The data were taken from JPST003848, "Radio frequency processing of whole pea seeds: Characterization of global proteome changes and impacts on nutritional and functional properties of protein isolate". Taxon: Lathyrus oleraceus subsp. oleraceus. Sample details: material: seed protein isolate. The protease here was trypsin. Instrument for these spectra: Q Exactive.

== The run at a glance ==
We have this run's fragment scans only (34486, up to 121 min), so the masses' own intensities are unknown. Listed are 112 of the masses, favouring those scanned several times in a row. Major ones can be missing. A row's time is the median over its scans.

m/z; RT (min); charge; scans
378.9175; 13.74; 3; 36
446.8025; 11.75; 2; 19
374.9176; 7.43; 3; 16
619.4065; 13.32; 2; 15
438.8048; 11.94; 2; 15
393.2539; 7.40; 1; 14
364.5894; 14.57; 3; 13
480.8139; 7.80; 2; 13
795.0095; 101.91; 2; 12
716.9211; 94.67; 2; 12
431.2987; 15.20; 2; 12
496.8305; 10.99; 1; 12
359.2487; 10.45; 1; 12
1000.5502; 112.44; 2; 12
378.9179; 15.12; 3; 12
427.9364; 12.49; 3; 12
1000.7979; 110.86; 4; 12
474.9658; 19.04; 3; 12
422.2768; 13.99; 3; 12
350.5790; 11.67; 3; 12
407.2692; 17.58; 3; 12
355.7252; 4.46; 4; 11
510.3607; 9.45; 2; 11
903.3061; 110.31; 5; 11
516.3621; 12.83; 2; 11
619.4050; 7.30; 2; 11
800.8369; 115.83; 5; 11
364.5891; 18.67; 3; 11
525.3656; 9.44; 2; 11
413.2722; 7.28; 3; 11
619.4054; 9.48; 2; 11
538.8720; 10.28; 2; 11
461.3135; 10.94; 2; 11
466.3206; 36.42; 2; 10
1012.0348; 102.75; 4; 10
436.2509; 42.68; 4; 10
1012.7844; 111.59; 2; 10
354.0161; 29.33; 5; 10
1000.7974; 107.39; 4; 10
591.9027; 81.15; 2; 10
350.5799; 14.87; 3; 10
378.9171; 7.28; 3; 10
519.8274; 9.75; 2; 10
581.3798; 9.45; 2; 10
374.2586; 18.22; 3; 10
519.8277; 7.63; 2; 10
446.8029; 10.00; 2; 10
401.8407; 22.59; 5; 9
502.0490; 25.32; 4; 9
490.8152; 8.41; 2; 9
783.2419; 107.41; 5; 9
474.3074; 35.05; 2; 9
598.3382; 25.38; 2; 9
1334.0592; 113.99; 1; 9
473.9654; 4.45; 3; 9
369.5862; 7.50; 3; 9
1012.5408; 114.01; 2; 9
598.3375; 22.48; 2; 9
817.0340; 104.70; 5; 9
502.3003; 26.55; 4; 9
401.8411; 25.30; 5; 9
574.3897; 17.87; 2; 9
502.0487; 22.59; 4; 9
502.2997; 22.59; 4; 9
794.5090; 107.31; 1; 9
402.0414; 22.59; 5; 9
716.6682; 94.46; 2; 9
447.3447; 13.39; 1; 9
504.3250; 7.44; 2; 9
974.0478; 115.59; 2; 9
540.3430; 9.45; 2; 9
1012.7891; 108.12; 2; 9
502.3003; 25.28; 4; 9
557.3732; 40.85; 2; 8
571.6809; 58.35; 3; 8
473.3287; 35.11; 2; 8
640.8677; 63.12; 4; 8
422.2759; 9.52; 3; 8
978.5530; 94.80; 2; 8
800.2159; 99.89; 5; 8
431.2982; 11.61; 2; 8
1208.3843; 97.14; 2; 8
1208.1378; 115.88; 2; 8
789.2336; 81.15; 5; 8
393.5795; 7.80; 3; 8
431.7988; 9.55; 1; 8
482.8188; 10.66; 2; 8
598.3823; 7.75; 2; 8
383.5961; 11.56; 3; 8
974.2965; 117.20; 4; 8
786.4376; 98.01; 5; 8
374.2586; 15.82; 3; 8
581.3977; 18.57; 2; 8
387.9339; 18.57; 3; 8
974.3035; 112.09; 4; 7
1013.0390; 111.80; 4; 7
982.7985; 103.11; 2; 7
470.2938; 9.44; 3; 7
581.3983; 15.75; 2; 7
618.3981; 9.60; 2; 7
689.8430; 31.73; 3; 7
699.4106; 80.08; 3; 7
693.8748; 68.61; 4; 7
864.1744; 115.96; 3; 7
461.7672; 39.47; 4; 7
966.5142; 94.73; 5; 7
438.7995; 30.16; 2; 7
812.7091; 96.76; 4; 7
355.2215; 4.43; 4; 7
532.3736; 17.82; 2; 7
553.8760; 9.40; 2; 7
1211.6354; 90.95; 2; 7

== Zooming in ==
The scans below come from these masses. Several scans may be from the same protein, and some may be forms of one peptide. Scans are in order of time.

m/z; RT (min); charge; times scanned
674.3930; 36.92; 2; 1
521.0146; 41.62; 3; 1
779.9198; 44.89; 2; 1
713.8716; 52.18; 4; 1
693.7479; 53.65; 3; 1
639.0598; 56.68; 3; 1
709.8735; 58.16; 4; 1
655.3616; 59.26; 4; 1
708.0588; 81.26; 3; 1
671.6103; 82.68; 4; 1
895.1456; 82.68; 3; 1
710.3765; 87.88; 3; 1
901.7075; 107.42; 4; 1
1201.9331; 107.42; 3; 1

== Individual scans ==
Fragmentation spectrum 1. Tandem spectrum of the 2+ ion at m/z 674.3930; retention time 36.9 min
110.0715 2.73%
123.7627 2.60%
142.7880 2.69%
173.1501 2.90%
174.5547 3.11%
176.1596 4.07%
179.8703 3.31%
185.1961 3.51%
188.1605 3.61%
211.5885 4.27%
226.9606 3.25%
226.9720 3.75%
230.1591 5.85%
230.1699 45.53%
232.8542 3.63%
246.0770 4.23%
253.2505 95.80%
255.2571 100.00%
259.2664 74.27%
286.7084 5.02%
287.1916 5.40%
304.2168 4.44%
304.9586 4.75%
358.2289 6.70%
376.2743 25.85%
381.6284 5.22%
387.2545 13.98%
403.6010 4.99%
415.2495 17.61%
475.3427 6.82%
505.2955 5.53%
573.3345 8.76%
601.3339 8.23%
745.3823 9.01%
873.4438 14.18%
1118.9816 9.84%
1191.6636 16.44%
Ions assigned: cleaved tag = 230.17; b1 = 287.19; y1 = 376.27; a2 = 387.25; b2 = 415.25; y2 = 475.34; a3 = 573.33; b3 = 601.33; b5 = 745.38; b6 = 873.44
First choice: [+229.1629]-GQWGSQVK[+229.1629]
Reliability: confident, 99%

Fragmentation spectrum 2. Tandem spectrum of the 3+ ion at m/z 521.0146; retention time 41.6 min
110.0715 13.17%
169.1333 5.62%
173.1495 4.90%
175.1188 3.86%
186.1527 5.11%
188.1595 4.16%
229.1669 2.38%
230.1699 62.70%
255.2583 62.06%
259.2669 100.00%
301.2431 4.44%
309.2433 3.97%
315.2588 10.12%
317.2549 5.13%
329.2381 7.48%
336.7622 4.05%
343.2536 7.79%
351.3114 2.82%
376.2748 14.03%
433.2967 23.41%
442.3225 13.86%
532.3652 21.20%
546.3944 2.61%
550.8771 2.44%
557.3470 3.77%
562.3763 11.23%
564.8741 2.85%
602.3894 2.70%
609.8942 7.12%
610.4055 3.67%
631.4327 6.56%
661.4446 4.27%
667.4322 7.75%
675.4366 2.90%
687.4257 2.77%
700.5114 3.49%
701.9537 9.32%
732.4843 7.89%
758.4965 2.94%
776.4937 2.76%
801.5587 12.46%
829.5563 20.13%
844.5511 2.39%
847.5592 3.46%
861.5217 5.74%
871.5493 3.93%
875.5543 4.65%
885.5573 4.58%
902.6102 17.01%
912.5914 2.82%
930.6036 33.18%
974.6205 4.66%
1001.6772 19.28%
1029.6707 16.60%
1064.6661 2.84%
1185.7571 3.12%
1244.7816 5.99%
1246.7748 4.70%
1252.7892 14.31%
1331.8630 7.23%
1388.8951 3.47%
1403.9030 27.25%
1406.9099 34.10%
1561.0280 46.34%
Ions assigned: cleaved tag = 230.17; a1 = 315.26; b1 = 343.25; y1 = 376.27; y2 = 433.30; y3 = 532.37; b6++ = 564.87; y7++ = 609.89; y4 = 631.43; int K[+229.1629]ETV = 687.43; b2 = 700.51; y5 = 732.48; a3 = 801.56; b3 = 829.56; y6 = 861.52; a4 = 902.61; b4-H2O = 912.59; b4 = 930.60; a5 = 1001.68; b5 = 1029.67; b7 = 1185.76; prec = 1561.03
First choice: [+229.1629]-IK[+229.1629]ETVVGK[+229.1629]
Reliability: confident, 99%

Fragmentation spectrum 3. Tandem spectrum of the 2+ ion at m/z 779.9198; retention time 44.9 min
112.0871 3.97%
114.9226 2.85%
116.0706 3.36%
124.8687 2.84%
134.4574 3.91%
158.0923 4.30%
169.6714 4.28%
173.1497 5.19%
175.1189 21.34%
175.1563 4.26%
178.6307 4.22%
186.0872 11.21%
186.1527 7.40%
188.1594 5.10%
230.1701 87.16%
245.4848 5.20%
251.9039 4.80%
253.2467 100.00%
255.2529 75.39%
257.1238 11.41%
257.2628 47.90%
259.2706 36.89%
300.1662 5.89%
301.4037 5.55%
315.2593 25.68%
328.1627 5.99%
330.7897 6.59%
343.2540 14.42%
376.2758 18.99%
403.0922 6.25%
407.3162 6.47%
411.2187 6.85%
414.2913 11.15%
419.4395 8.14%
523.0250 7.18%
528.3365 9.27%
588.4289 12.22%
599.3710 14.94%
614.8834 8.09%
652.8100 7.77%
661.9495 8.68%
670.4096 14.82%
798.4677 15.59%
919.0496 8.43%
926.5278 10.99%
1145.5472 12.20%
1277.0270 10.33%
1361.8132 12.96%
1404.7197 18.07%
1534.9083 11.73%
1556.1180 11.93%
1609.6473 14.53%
Ions assigned: immonium R-NH3 = 112.09; y1-NH3 = 158.09; y1 = 175.12; cleaved tag = 230.17; int ANA = 257.12; y3-NH3 = 300.17; a1 = 315.26; int AQQ = 328.16; b1 = 343.25; b2 = 414.29; b3 = 528.34; b4 = 599.37; b5 = 670.41; b6 = 798.47; b7 = 926.53; y11 = 1145.55
First choice: [+229.1629]-IANAAQQMANAAR
Reliability: confident, 99%

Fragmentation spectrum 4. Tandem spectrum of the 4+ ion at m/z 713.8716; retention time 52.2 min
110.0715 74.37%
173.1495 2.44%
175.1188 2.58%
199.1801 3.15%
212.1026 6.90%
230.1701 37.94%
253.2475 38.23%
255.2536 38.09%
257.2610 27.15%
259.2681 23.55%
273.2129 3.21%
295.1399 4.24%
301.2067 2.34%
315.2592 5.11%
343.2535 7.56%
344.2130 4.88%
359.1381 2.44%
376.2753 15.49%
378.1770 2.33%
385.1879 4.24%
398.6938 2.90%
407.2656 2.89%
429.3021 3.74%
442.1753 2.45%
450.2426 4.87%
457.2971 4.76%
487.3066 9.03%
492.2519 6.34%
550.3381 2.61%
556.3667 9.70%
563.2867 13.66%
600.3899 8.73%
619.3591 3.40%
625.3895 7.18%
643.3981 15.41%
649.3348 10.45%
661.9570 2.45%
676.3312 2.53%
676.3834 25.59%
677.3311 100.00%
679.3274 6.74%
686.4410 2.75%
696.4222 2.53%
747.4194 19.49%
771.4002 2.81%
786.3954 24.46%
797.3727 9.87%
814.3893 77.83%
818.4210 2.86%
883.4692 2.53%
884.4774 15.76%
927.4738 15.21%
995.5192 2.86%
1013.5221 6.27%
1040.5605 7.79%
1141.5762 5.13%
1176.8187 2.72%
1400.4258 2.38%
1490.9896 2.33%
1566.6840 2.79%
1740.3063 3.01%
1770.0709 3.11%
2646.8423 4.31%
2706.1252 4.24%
Ions assigned: immonium H = 110.07; int PN = 212.10; cleaved tag = 230.17; a1 = 315.26; b1 = 343.25; int PNM[+15.9949] = 359.14; y1 = 376.28; b5-H2O++ = 398.69; y2-H2O = 487.31; b2 = 492.25; b3 = 563.29; y3 = 619.36; a4 = 649.33; y4 = 676.38; b4 = 677.33; y5 = 747.42; a5 = 786.40; b5 = 814.39; y6 = 884.48; b6 = 927.47; y7-H2O = 995.52; y7 = 1013.52; b7 = 1040.56; y8 = 1141.58
First choice: [+229.1629]-IC[+45.9877]ANHLILPNM[+15.9949]TVQEHAGNEK[+229.1629]
Reliability: probable, 90%

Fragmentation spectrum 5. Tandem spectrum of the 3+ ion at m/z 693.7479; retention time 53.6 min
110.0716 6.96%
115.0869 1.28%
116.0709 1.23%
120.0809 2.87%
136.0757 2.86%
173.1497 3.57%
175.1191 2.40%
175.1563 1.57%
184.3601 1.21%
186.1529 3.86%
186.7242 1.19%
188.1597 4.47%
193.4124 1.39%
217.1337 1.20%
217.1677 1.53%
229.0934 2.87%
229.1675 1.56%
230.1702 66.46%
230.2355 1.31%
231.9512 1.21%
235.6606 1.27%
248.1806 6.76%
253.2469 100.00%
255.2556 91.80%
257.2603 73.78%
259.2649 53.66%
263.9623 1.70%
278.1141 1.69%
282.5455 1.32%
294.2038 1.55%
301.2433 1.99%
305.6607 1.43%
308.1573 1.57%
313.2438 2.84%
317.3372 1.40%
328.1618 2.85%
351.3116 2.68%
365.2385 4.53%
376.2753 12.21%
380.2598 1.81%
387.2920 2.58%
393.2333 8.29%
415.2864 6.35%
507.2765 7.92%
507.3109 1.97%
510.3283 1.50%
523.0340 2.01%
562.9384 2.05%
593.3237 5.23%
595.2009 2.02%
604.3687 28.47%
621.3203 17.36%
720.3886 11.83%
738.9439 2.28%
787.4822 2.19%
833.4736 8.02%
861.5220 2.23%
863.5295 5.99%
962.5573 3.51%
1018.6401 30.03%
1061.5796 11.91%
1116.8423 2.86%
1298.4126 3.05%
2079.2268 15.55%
Ions assigned: immonium Y = 136.08; cleaved tag = 230.17; int NNV = 328.16; a1 = 365.24; y1 = 376.28; b1 = 393.23; b2 = 507.28; y2 = 507.31; a3 = 593.32; y3 = 604.37; b3 = 621.32; b4 = 720.39; b5 = 833.47; y5 = 1018.64; b7 = 1061.58; prec = 2079.23
First choice: [+229.1629]-YNNVLLDGK[+229.1629]PMK[+229.1629]
Reliability: confident, 99%

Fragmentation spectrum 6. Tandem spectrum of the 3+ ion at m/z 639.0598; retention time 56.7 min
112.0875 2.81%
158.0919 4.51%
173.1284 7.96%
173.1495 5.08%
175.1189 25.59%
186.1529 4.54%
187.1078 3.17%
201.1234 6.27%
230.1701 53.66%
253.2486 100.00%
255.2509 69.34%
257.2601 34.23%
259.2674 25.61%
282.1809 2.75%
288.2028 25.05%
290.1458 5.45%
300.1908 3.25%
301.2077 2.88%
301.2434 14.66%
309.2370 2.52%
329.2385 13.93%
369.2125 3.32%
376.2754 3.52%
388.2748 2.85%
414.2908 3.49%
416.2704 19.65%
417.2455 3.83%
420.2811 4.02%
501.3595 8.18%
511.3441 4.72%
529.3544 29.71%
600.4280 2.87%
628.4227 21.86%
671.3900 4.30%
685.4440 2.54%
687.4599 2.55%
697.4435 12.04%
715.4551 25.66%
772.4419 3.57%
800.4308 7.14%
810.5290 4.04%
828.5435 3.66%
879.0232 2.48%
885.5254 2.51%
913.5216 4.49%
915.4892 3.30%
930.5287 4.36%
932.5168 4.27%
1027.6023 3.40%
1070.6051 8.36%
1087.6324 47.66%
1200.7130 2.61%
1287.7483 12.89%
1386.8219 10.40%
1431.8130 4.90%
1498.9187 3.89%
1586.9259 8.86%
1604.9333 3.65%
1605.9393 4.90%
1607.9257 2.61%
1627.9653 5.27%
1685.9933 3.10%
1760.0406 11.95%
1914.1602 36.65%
Ions assigned: immonium R-NH3 = 112.09; y1-NH3 = 158.09; int SL-CO = 173.13; y1 = 175.12; int VS = 187.11; int SL = 201.12; cleaved tag = 230.17; int SLV-H2O = 282.18; y2 = 288.20; int SLV = 300.19; a1 = 301.24; b1 = 329.24; a2 = 388.27; b2 = 416.27; y3 = 417.25; a3 = 501.36; b3-H2O = 511.34; b3 = 529.35; a4 = 600.43; b4 = 628.42; int PSK[+229.1629]E = 671.39; b9++ = 685.44; a5 = 687.46; b5-H2O = 697.44; b5 = 715.46; int PSK[+229.1629]EE = 800.43; b6-H2O = 810.53; b6 = 828.54; int PSK[+229.1629]EEL = 913.52; y7-NH3 = 1070.61; y7 = 1087.63; y8 = 1200.71; y9 = 1287.75; y10 = 1386.82; b10 = 1498.92; y12 = 1586.93; b11 = 1627.97
First choice: [+229.1629]-VSLVSIPSK[+229.1629]EELR
Reliability: confident, 99%

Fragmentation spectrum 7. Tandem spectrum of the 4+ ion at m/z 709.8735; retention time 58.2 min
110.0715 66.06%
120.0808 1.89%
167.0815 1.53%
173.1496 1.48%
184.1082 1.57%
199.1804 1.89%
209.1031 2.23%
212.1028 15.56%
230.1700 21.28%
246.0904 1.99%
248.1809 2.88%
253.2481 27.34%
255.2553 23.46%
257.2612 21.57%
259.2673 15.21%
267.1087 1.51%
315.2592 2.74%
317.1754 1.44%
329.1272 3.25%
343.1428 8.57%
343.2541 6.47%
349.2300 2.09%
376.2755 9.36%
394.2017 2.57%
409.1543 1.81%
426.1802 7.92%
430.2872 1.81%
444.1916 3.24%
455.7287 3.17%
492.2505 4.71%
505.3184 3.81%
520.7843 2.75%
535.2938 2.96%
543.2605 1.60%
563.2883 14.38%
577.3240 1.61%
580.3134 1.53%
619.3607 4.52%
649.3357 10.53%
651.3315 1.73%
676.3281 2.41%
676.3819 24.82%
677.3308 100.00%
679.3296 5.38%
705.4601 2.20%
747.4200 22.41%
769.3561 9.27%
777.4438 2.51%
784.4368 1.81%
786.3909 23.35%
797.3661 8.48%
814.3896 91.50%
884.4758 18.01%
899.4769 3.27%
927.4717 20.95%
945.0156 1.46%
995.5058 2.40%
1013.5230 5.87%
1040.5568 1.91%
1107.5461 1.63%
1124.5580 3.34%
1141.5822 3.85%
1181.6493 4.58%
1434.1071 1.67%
Relative to scan 4, this peptide measures about 15.99 Da lighter. Shared peaks include that scan's b7, y1, y3, y4, y5, y6, y7 and y8.
Ions assigned: immonium H = 110.07; int PN-CO = 184.11; int HA = 209.10; int PN = 212.10; cleaved tag = 230.17; int NM = 246.09; int EH = 267.11; a1 = 315.26; int PNM = 343.14; b1 = 343.25; y1 = 376.28; int PNMT = 444.19; b6-NH3++ = 455.73; b2 = 492.25; y2 = 505.32; b7++ = 520.78; a3 = 535.29; int PNMTV = 543.26; b3 = 563.29; b8++ = 577.32; y3 = 619.36; a4 = 649.34; y4 = 676.38; b4 = 677.33; y5 = 747.42; a5 = 786.39; b5-NH3 = 797.37; b5 = 814.39; y6 = 884.48; a6 = 899.48; b6 = 927.47; y7-H2O = 995.51; y7 = 1013.52; b7 = 1040.56; y8-NH3 = 1124.56; y8 = 1141.58
First choice: [+229.1629]-IC[+45.9877]ANHLILPNMTVQEHAGNEK[+229.1629]
Reliability: probable, 90%

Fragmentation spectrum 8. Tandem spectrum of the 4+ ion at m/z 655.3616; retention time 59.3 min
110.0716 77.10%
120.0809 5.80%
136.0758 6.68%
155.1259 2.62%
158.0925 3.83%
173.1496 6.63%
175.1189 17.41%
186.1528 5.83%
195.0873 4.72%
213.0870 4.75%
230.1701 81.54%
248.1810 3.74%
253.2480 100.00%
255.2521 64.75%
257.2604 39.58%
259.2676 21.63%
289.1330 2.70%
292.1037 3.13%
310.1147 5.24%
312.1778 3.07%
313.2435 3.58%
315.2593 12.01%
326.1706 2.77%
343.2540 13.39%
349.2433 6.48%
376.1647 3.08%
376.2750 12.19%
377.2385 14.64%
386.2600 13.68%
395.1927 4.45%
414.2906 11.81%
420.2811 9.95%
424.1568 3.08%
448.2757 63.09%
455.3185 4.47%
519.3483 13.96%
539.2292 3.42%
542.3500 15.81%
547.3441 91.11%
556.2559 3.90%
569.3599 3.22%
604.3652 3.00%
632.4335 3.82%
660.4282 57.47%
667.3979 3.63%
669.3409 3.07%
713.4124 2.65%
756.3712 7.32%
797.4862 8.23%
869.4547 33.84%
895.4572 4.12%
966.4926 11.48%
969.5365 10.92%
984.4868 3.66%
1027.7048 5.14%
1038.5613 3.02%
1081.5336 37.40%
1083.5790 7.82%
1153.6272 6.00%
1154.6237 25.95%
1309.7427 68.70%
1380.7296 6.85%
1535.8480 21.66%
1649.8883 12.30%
Ions assigned: immonium H = 110.07; immonium F = 120.08; immonium Y = 136.08; y1-NH3 = 158.09; y1 = 175.12; int HG = 195.09; int PD = 213.09; cleaved tag = 230.17; y2-NH3 = 289.13; int HGD = 310.11; y5-H2O++ = 326.17; a1 = 349.24; y3-NH3 = 376.16; b1 = 377.24; a2 = 420.28; int HGDN = 424.16; b2 = 448.28; int PK[+229.1629] = 455.32; a3 = 519.35; y4-NH3 = 539.23; b3 = 547.34; y4 = 556.26; int NPK[+229.1629] = 569.36; a4 = 632.43; b4 = 660.43; int PK[+229.1629]PD = 667.40; y5 = 669.34; y6 = 756.37; b5 = 797.49; y7 = 869.45; b7 = 969.54; y8 = 984.49; y9 = 1081.53; b8 = 1083.58; y11 = 1535.85; y12 = 1649.89
First choice: [+229.1629]-FAVIHGDNPK[+229.1629]PDISIYSMR
Reliability: confident, 99%

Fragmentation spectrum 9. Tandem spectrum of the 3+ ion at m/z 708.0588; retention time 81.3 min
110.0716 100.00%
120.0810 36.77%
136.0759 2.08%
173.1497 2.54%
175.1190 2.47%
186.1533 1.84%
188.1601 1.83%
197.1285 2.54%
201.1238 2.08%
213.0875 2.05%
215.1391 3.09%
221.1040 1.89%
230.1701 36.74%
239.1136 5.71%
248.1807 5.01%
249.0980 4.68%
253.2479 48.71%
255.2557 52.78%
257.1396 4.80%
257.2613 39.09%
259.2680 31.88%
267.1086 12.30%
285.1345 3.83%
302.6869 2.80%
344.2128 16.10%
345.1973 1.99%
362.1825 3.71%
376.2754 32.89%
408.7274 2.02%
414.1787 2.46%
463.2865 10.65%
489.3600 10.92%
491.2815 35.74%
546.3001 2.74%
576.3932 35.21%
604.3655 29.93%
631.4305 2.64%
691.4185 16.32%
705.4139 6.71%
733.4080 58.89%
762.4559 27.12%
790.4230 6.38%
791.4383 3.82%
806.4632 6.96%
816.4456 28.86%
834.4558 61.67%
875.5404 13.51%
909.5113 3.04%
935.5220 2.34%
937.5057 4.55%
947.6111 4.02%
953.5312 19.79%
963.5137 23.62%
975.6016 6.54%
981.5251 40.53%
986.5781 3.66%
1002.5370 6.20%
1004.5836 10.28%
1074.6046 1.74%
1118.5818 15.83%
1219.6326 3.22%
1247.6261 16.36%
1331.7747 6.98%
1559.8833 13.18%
Ions assigned: immonium H = 110.07; immonium F = 120.08; int SL = 201.12; cleaved tag = 230.17; int HE-CO = 239.11; int HE-H2O = 249.10; int FH-CO = 257.14; int HE = 267.11; int FH = 285.13; b1 = 344.21; y1 = 376.28; int FHE = 414.18; a2 = 463.29; y2 = 489.36; b2 = 491.28; y3 = 576.39; b3 = 604.37; y4 = 691.42; a4 = 705.41; b4 = 733.41; y5 = 762.46; a5 = 806.46; y12++ = 816.45; b5 = 834.46; y6 = 875.54; a6 = 953.53; b6-H2O = 963.51; b6 = 981.53; y7-H2O = 986.58; y7 = 1004.58; b7 = 1118.58; a8 = 1219.63; b8 = 1247.63
First choice: [+229.1629]-NFIETFHEIADSLK[+229.1629]
Reliability: confident, 99%

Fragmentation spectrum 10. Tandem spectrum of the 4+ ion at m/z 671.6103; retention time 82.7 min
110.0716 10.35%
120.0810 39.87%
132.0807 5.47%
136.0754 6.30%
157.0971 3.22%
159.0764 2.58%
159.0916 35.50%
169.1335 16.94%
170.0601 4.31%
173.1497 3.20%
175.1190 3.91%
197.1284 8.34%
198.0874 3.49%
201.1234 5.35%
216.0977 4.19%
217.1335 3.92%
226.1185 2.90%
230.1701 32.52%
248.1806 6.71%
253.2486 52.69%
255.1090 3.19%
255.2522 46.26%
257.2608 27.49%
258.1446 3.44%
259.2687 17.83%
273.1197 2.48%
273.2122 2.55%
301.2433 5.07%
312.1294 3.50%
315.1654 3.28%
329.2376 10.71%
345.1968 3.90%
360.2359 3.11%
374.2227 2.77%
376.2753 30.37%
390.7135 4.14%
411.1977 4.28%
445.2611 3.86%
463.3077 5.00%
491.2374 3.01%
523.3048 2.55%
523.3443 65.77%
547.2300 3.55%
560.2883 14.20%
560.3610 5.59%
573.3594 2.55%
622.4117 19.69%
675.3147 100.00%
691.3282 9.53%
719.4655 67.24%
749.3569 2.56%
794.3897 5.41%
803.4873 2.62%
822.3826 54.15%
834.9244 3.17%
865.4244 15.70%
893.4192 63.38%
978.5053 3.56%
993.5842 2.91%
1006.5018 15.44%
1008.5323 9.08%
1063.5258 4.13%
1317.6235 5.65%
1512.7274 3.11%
Ions assigned: immonium F = 120.08; int GV = 157.10; int SA = 159.08; immonium W = 159.09; int PV-CO = 169.13; int PV = 197.13; int GGT-H2O = 198.09; int VT = 201.12; int GGT = 216.10; cleaved tag = 230.17; int GVT = 258.14; int GGTG = 273.12; int TGGV = 315.17; y4++ = 360.24; b2 = 374.22; y1 = 376.28; b3 = 445.26; y2 = 523.34; b4 = 560.29; y3 = 622.41; b5 = 675.31; y4 = 719.47; a6 = 794.39; b6 = 822.38; a7 = 865.42; b7 = 893.42; a8 = 978.51; b8 = 1006.50; b9 = 1063.53; b13-H2O = 1317.62
First choice: [+229.1629]-GSADDFAIGGTGGVTGVSWPVFK[+229.1629]
Reliability: confident, 99%

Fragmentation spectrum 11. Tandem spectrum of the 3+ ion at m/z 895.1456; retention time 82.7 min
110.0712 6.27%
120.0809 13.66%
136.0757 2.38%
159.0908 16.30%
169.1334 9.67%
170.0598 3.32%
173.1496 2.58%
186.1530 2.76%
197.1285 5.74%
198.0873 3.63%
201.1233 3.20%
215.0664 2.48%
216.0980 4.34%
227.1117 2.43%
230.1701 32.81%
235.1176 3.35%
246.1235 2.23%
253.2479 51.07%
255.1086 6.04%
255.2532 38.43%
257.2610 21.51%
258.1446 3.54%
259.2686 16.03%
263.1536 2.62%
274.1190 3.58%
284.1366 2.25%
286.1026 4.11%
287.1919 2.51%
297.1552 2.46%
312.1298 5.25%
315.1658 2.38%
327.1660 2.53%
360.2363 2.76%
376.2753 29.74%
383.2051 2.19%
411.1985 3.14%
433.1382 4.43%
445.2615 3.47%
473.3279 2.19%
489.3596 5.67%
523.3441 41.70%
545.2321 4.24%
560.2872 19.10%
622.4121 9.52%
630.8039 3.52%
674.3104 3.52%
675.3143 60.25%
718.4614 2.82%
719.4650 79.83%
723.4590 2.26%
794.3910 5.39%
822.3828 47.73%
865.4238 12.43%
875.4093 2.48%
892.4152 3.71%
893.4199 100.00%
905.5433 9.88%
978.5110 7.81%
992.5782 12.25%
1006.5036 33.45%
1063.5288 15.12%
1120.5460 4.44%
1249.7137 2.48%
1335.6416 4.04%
The same neutral mass as scan 10, in a different charge state and at about the same time. Recurring here: scan 10's b7, b8, b9, y1, y2, y3, y4 and y4++.
Ions assigned: immonium F = 120.08; immonium W = 159.09; int PV-CO = 169.13; int PV = 197.13; int GGT-H2O = 198.09; int VT = 201.12; int GGT = 216.10; cleaved tag = 230.17; int SW-CO = 246.12; int GVT = 258.14; int SW = 274.12; int WP = 284.14; b1 = 287.19; int TGGV = 315.17; y4++ = 360.24; y1 = 376.28; int WPV = 383.21; b3 = 445.26; y2 = 523.34; b4 = 560.29; y3 = 622.41; b5 = 675.31; y4 = 719.47; a6 = 794.39; b6 = 822.38; a7 = 865.42; b7-H2O = 875.41; b7 = 893.42; y5 = 905.54; a8 = 978.51; y6 = 992.58; b8 = 1006.50; b9 = 1063.53; b10 = 1120.55; y9 = 1249.71; b13 = 1335.64
First choice: [+229.1629]-GSADDFAIGGTGGVTGVSWPVFK[+229.1629]
Reliability: confident, 99%

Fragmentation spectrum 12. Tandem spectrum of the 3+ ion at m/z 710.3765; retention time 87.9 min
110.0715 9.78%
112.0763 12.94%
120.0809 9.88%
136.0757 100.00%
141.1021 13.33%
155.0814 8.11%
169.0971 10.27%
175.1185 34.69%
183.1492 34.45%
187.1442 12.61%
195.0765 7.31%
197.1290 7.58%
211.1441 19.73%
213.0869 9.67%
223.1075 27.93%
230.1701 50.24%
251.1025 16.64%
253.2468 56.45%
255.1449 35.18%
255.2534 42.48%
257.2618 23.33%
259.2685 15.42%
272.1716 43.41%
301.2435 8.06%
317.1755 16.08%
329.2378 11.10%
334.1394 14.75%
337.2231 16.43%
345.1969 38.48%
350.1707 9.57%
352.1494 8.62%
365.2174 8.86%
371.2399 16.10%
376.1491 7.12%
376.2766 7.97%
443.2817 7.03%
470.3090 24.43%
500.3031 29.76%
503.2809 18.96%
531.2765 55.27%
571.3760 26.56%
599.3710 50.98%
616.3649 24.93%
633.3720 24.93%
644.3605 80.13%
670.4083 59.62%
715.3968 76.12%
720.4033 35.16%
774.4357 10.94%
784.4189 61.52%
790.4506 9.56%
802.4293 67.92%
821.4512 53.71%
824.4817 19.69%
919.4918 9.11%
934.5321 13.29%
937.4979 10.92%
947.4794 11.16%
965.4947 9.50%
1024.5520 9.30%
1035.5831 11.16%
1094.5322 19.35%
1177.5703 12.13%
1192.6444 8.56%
Ions assigned: immonium Y = 136.08; y1 = 175.12; int VP = 197.13; int SY-CO = 223.11; cleaved tag = 230.17; int SY = 251.10; y2-NH3 = 255.14; y2 = 272.17; int TSY-H2O = 334.14; b1 = 345.20; int SYV = 350.17; int TSY = 352.15; y3 = 371.24; y4 = 470.31; a2 = 503.28; b2 = 531.28; a3 = 616.36; y5 = 633.37; b3 = 644.36; b4 = 715.40; y6 = 720.40; a5 = 774.44; b5-H2O = 784.42; b5 = 802.43; y7 = 821.45; y8 = 934.53; a6 = 937.50; b6-H2O = 947.48; b6 = 965.49; y9 = 1035.58; b7 = 1094.53; b8-H2O = 1177.57
First choice: [+229.1629]-DWLASYETLTSYVVPR
Reliability: confident, 99%

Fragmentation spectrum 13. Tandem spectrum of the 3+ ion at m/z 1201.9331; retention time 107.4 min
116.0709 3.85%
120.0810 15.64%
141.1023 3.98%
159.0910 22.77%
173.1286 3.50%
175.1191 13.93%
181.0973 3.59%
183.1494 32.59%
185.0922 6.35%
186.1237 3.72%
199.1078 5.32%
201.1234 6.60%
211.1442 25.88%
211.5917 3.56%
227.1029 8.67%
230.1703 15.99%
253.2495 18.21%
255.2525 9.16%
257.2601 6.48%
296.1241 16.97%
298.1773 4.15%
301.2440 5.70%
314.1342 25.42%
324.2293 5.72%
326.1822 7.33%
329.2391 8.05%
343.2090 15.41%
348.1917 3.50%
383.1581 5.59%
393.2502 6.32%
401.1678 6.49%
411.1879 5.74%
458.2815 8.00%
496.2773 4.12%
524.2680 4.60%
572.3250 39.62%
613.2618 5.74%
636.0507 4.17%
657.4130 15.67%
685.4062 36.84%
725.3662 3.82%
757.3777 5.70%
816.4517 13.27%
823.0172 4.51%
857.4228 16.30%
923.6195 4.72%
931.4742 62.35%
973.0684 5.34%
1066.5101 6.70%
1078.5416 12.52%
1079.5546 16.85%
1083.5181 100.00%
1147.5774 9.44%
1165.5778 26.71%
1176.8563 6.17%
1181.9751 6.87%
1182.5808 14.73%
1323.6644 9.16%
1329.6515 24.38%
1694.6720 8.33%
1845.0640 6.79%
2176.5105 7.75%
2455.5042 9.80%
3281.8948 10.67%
Ions assigned: immonium F = 120.08; immonium W = 159.09; int IS-CO = 173.13; y1 = 175.12; int PT-H2O = 181.10; int PI-CO = 183.15; int SP = 185.09; int PT = 199.11; int IS = 201.12; int PI = 211.14; int PE = 227.10; cleaved tag = 230.17; int PTD-H2O = 296.12; a1 = 301.24; int PTD = 314.13; int PII = 324.23; y3-NH3 = 326.18; b1 = 329.24; y3 = 343.21; int SLF = 348.19; int SPTD = 401.17; int PTDP = 411.19; b2 = 458.28; int PTDPI = 524.27; b3 = 572.33; a4 = 657.41; b4 = 685.41; b5 = 816.45; y9 = 857.42; b6 = 931.47; b7 = 1078.54; b7 isotope = 1079.55; y11 = 1083.52; b8 = 1165.58; y12 = 1182.58; y13 = 1329.65
First choice: [+229.1629]-VENIMDFSWSPTDPIISLFVPETGGGNQPAR
Reliability: probable, 90%

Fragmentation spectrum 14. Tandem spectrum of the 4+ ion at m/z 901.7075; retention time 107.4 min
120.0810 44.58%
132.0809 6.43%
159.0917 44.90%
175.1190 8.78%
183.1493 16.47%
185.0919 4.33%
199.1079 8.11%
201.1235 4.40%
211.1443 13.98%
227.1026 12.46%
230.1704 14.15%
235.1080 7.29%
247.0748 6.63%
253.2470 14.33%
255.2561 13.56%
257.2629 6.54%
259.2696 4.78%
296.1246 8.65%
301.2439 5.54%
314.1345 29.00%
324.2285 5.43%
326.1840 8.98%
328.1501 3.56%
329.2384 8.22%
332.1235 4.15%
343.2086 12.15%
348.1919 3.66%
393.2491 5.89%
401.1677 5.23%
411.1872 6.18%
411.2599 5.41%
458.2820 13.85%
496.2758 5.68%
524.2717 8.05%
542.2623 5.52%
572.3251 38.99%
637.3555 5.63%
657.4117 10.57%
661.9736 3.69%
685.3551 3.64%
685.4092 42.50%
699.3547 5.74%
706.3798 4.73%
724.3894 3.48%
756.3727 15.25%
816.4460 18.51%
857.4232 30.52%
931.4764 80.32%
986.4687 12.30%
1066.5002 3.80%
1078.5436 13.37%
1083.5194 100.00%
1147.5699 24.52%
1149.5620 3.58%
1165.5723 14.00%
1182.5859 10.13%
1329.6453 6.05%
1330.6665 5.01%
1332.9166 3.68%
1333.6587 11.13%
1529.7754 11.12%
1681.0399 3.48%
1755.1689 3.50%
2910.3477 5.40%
The same neutral mass as scan 13, in a different charge state and at about the same time. Recurring here: that scan's b7, b8, y1, y3, y9, y11, y12 and y13.
Ions assigned: immonium F = 120.08; immonium W = 159.09; y1 = 175.12; int PI-CO = 183.15; int SP = 185.09; int PT = 199.11; int IS = 201.12; int PI = 211.14; int PE = 227.10; cleaved tag = 230.17; int FS = 235.11; int MD = 247.07; int PTD-H2O = 296.12; a1 = 301.24; int PTD = 314.13; int PII = 324.23; y3-NH3 = 326.18; int PET = 328.15; b1 = 329.24; y3 = 343.21; int SLF = 348.19; int SPTD = 401.17; int PTDP = 411.19; int PIIS = 411.26; b2 = 458.28; int PTDPI = 524.27; y11++ = 542.26; b3 = 572.33; int PTDPII = 637.36; a4 = 657.41; b4 = 685.41; y7 = 699.35; y8 = 756.37; b5 = 816.45; y9 = 857.42; b6 = 931.48; y10 = 986.47; y11-NH3 = 1066.50; b7 = 1078.54; y11 = 1083.52; b8-H2O = 1147.57; b8 = 1165.57; y12 = 1182.59; y13 = 1329.65; y15 = 1529.78
First choice: [+229.1629]-VENIMDFSWSPTDPIISLFVPETGGGNQPAR
Reliability: confident, 99%

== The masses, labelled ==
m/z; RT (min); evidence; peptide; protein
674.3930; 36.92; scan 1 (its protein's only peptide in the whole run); [+229.1629]-GQWGSQVK[+229.1629]; Exostosin GT47 domain-containing protein (A0A9D4W451) (rests on one peptide)
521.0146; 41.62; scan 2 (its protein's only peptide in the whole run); [+229.1629]-IK[+229.1629]ETVVGK[+229.1629]; Uncharacterized protein (A0A9D5BQR4) (rests on one peptide)
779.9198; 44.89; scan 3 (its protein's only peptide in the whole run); [+229.1629]-IANAAQQMANAAR; Vacuolar protein sorting-associated protein 35 (A0A9D5B7Q8) (rests on one peptide)
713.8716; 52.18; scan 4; [+229.1629]-IC[+45.9877]ANHLILPNM[+15.9949]TVQEHAGNEK[+229.1629]; Ran-binding protein 1 c (A0A9D5BI24)
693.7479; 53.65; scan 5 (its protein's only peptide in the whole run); [+229.1629]-YNNVLLDGK[+229.1629]PMK[+229.1629]; RRM domain-containing protein (A0A9D4WV85) (rests on one peptide)
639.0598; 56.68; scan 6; [+229.1629]-VSLVSIPSK[+229.1629]EELR; Eukaryotic translation initiation factor 3 subunit B (A0A9D4WLU4)
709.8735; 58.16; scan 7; [+229.1629]-IC[+45.9877]ANHLILPNMTVQEHAGNEK[+229.1629]; Ran-binding protein 1 c (A0A9D5BI24)
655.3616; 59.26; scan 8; [+229.1629]-FAVIHGDNPK[+229.1629]PDISIYSMR; Eukaryotic translation initiation factor 3 subunit B (A0A9D4WLU4)
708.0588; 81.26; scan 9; [+229.1629]-NFIETFHEIADSLK[+229.1629]; Ran-binding protein 1 c (A0A9D5BI24)
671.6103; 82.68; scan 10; [+229.1629]-GSADDFAIGGTGGVTGVSWPVFK[+229.1629]; Eukaryotic translation initiation factor 3 subunit B (A0A9D4WLU4)
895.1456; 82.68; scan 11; [+229.1629]-GSADDFAIGGTGGVTGVSWPVFK[+229.1629]; Eukaryotic translation initiation factor 3 subunit B (A0A9D4WLU4)
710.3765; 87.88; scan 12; [+229.1629]-DWLASYETLTSYVVPR; V-type proton ATPase subunit C (A0A9D5B3B4)
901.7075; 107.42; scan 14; [+229.1629]-VENIMDFSWSPTDPIISLFVPETGGGNQPAR; Eukaryotic translation initiation factor 3 subunit B (A0A9D4WLU4)
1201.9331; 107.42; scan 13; [+229.1629]-VENIMDFSWSPTDPIISLFVPETGGGNQPAR; Eukaryotic translation initiation factor 3 subunit B (A0A9D4WLU4)

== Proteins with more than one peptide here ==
- Scans 4, 7 and 9: 2 peptides of Ran-binding protein 1 c (KIW84_012648, A0A9D5BI24). These scans cover residues 94-114 and 145-158 of its 225 residues.
- Scans 6, 8, 10, 11, 13 and 14: 4 peptides of Eukaryotic translation initiation factor 3 subunit B (KIW84_051174, A0A9D4WLU4). These scans cover residues 303-325, 361-404 and 479-497 of its 719 residues.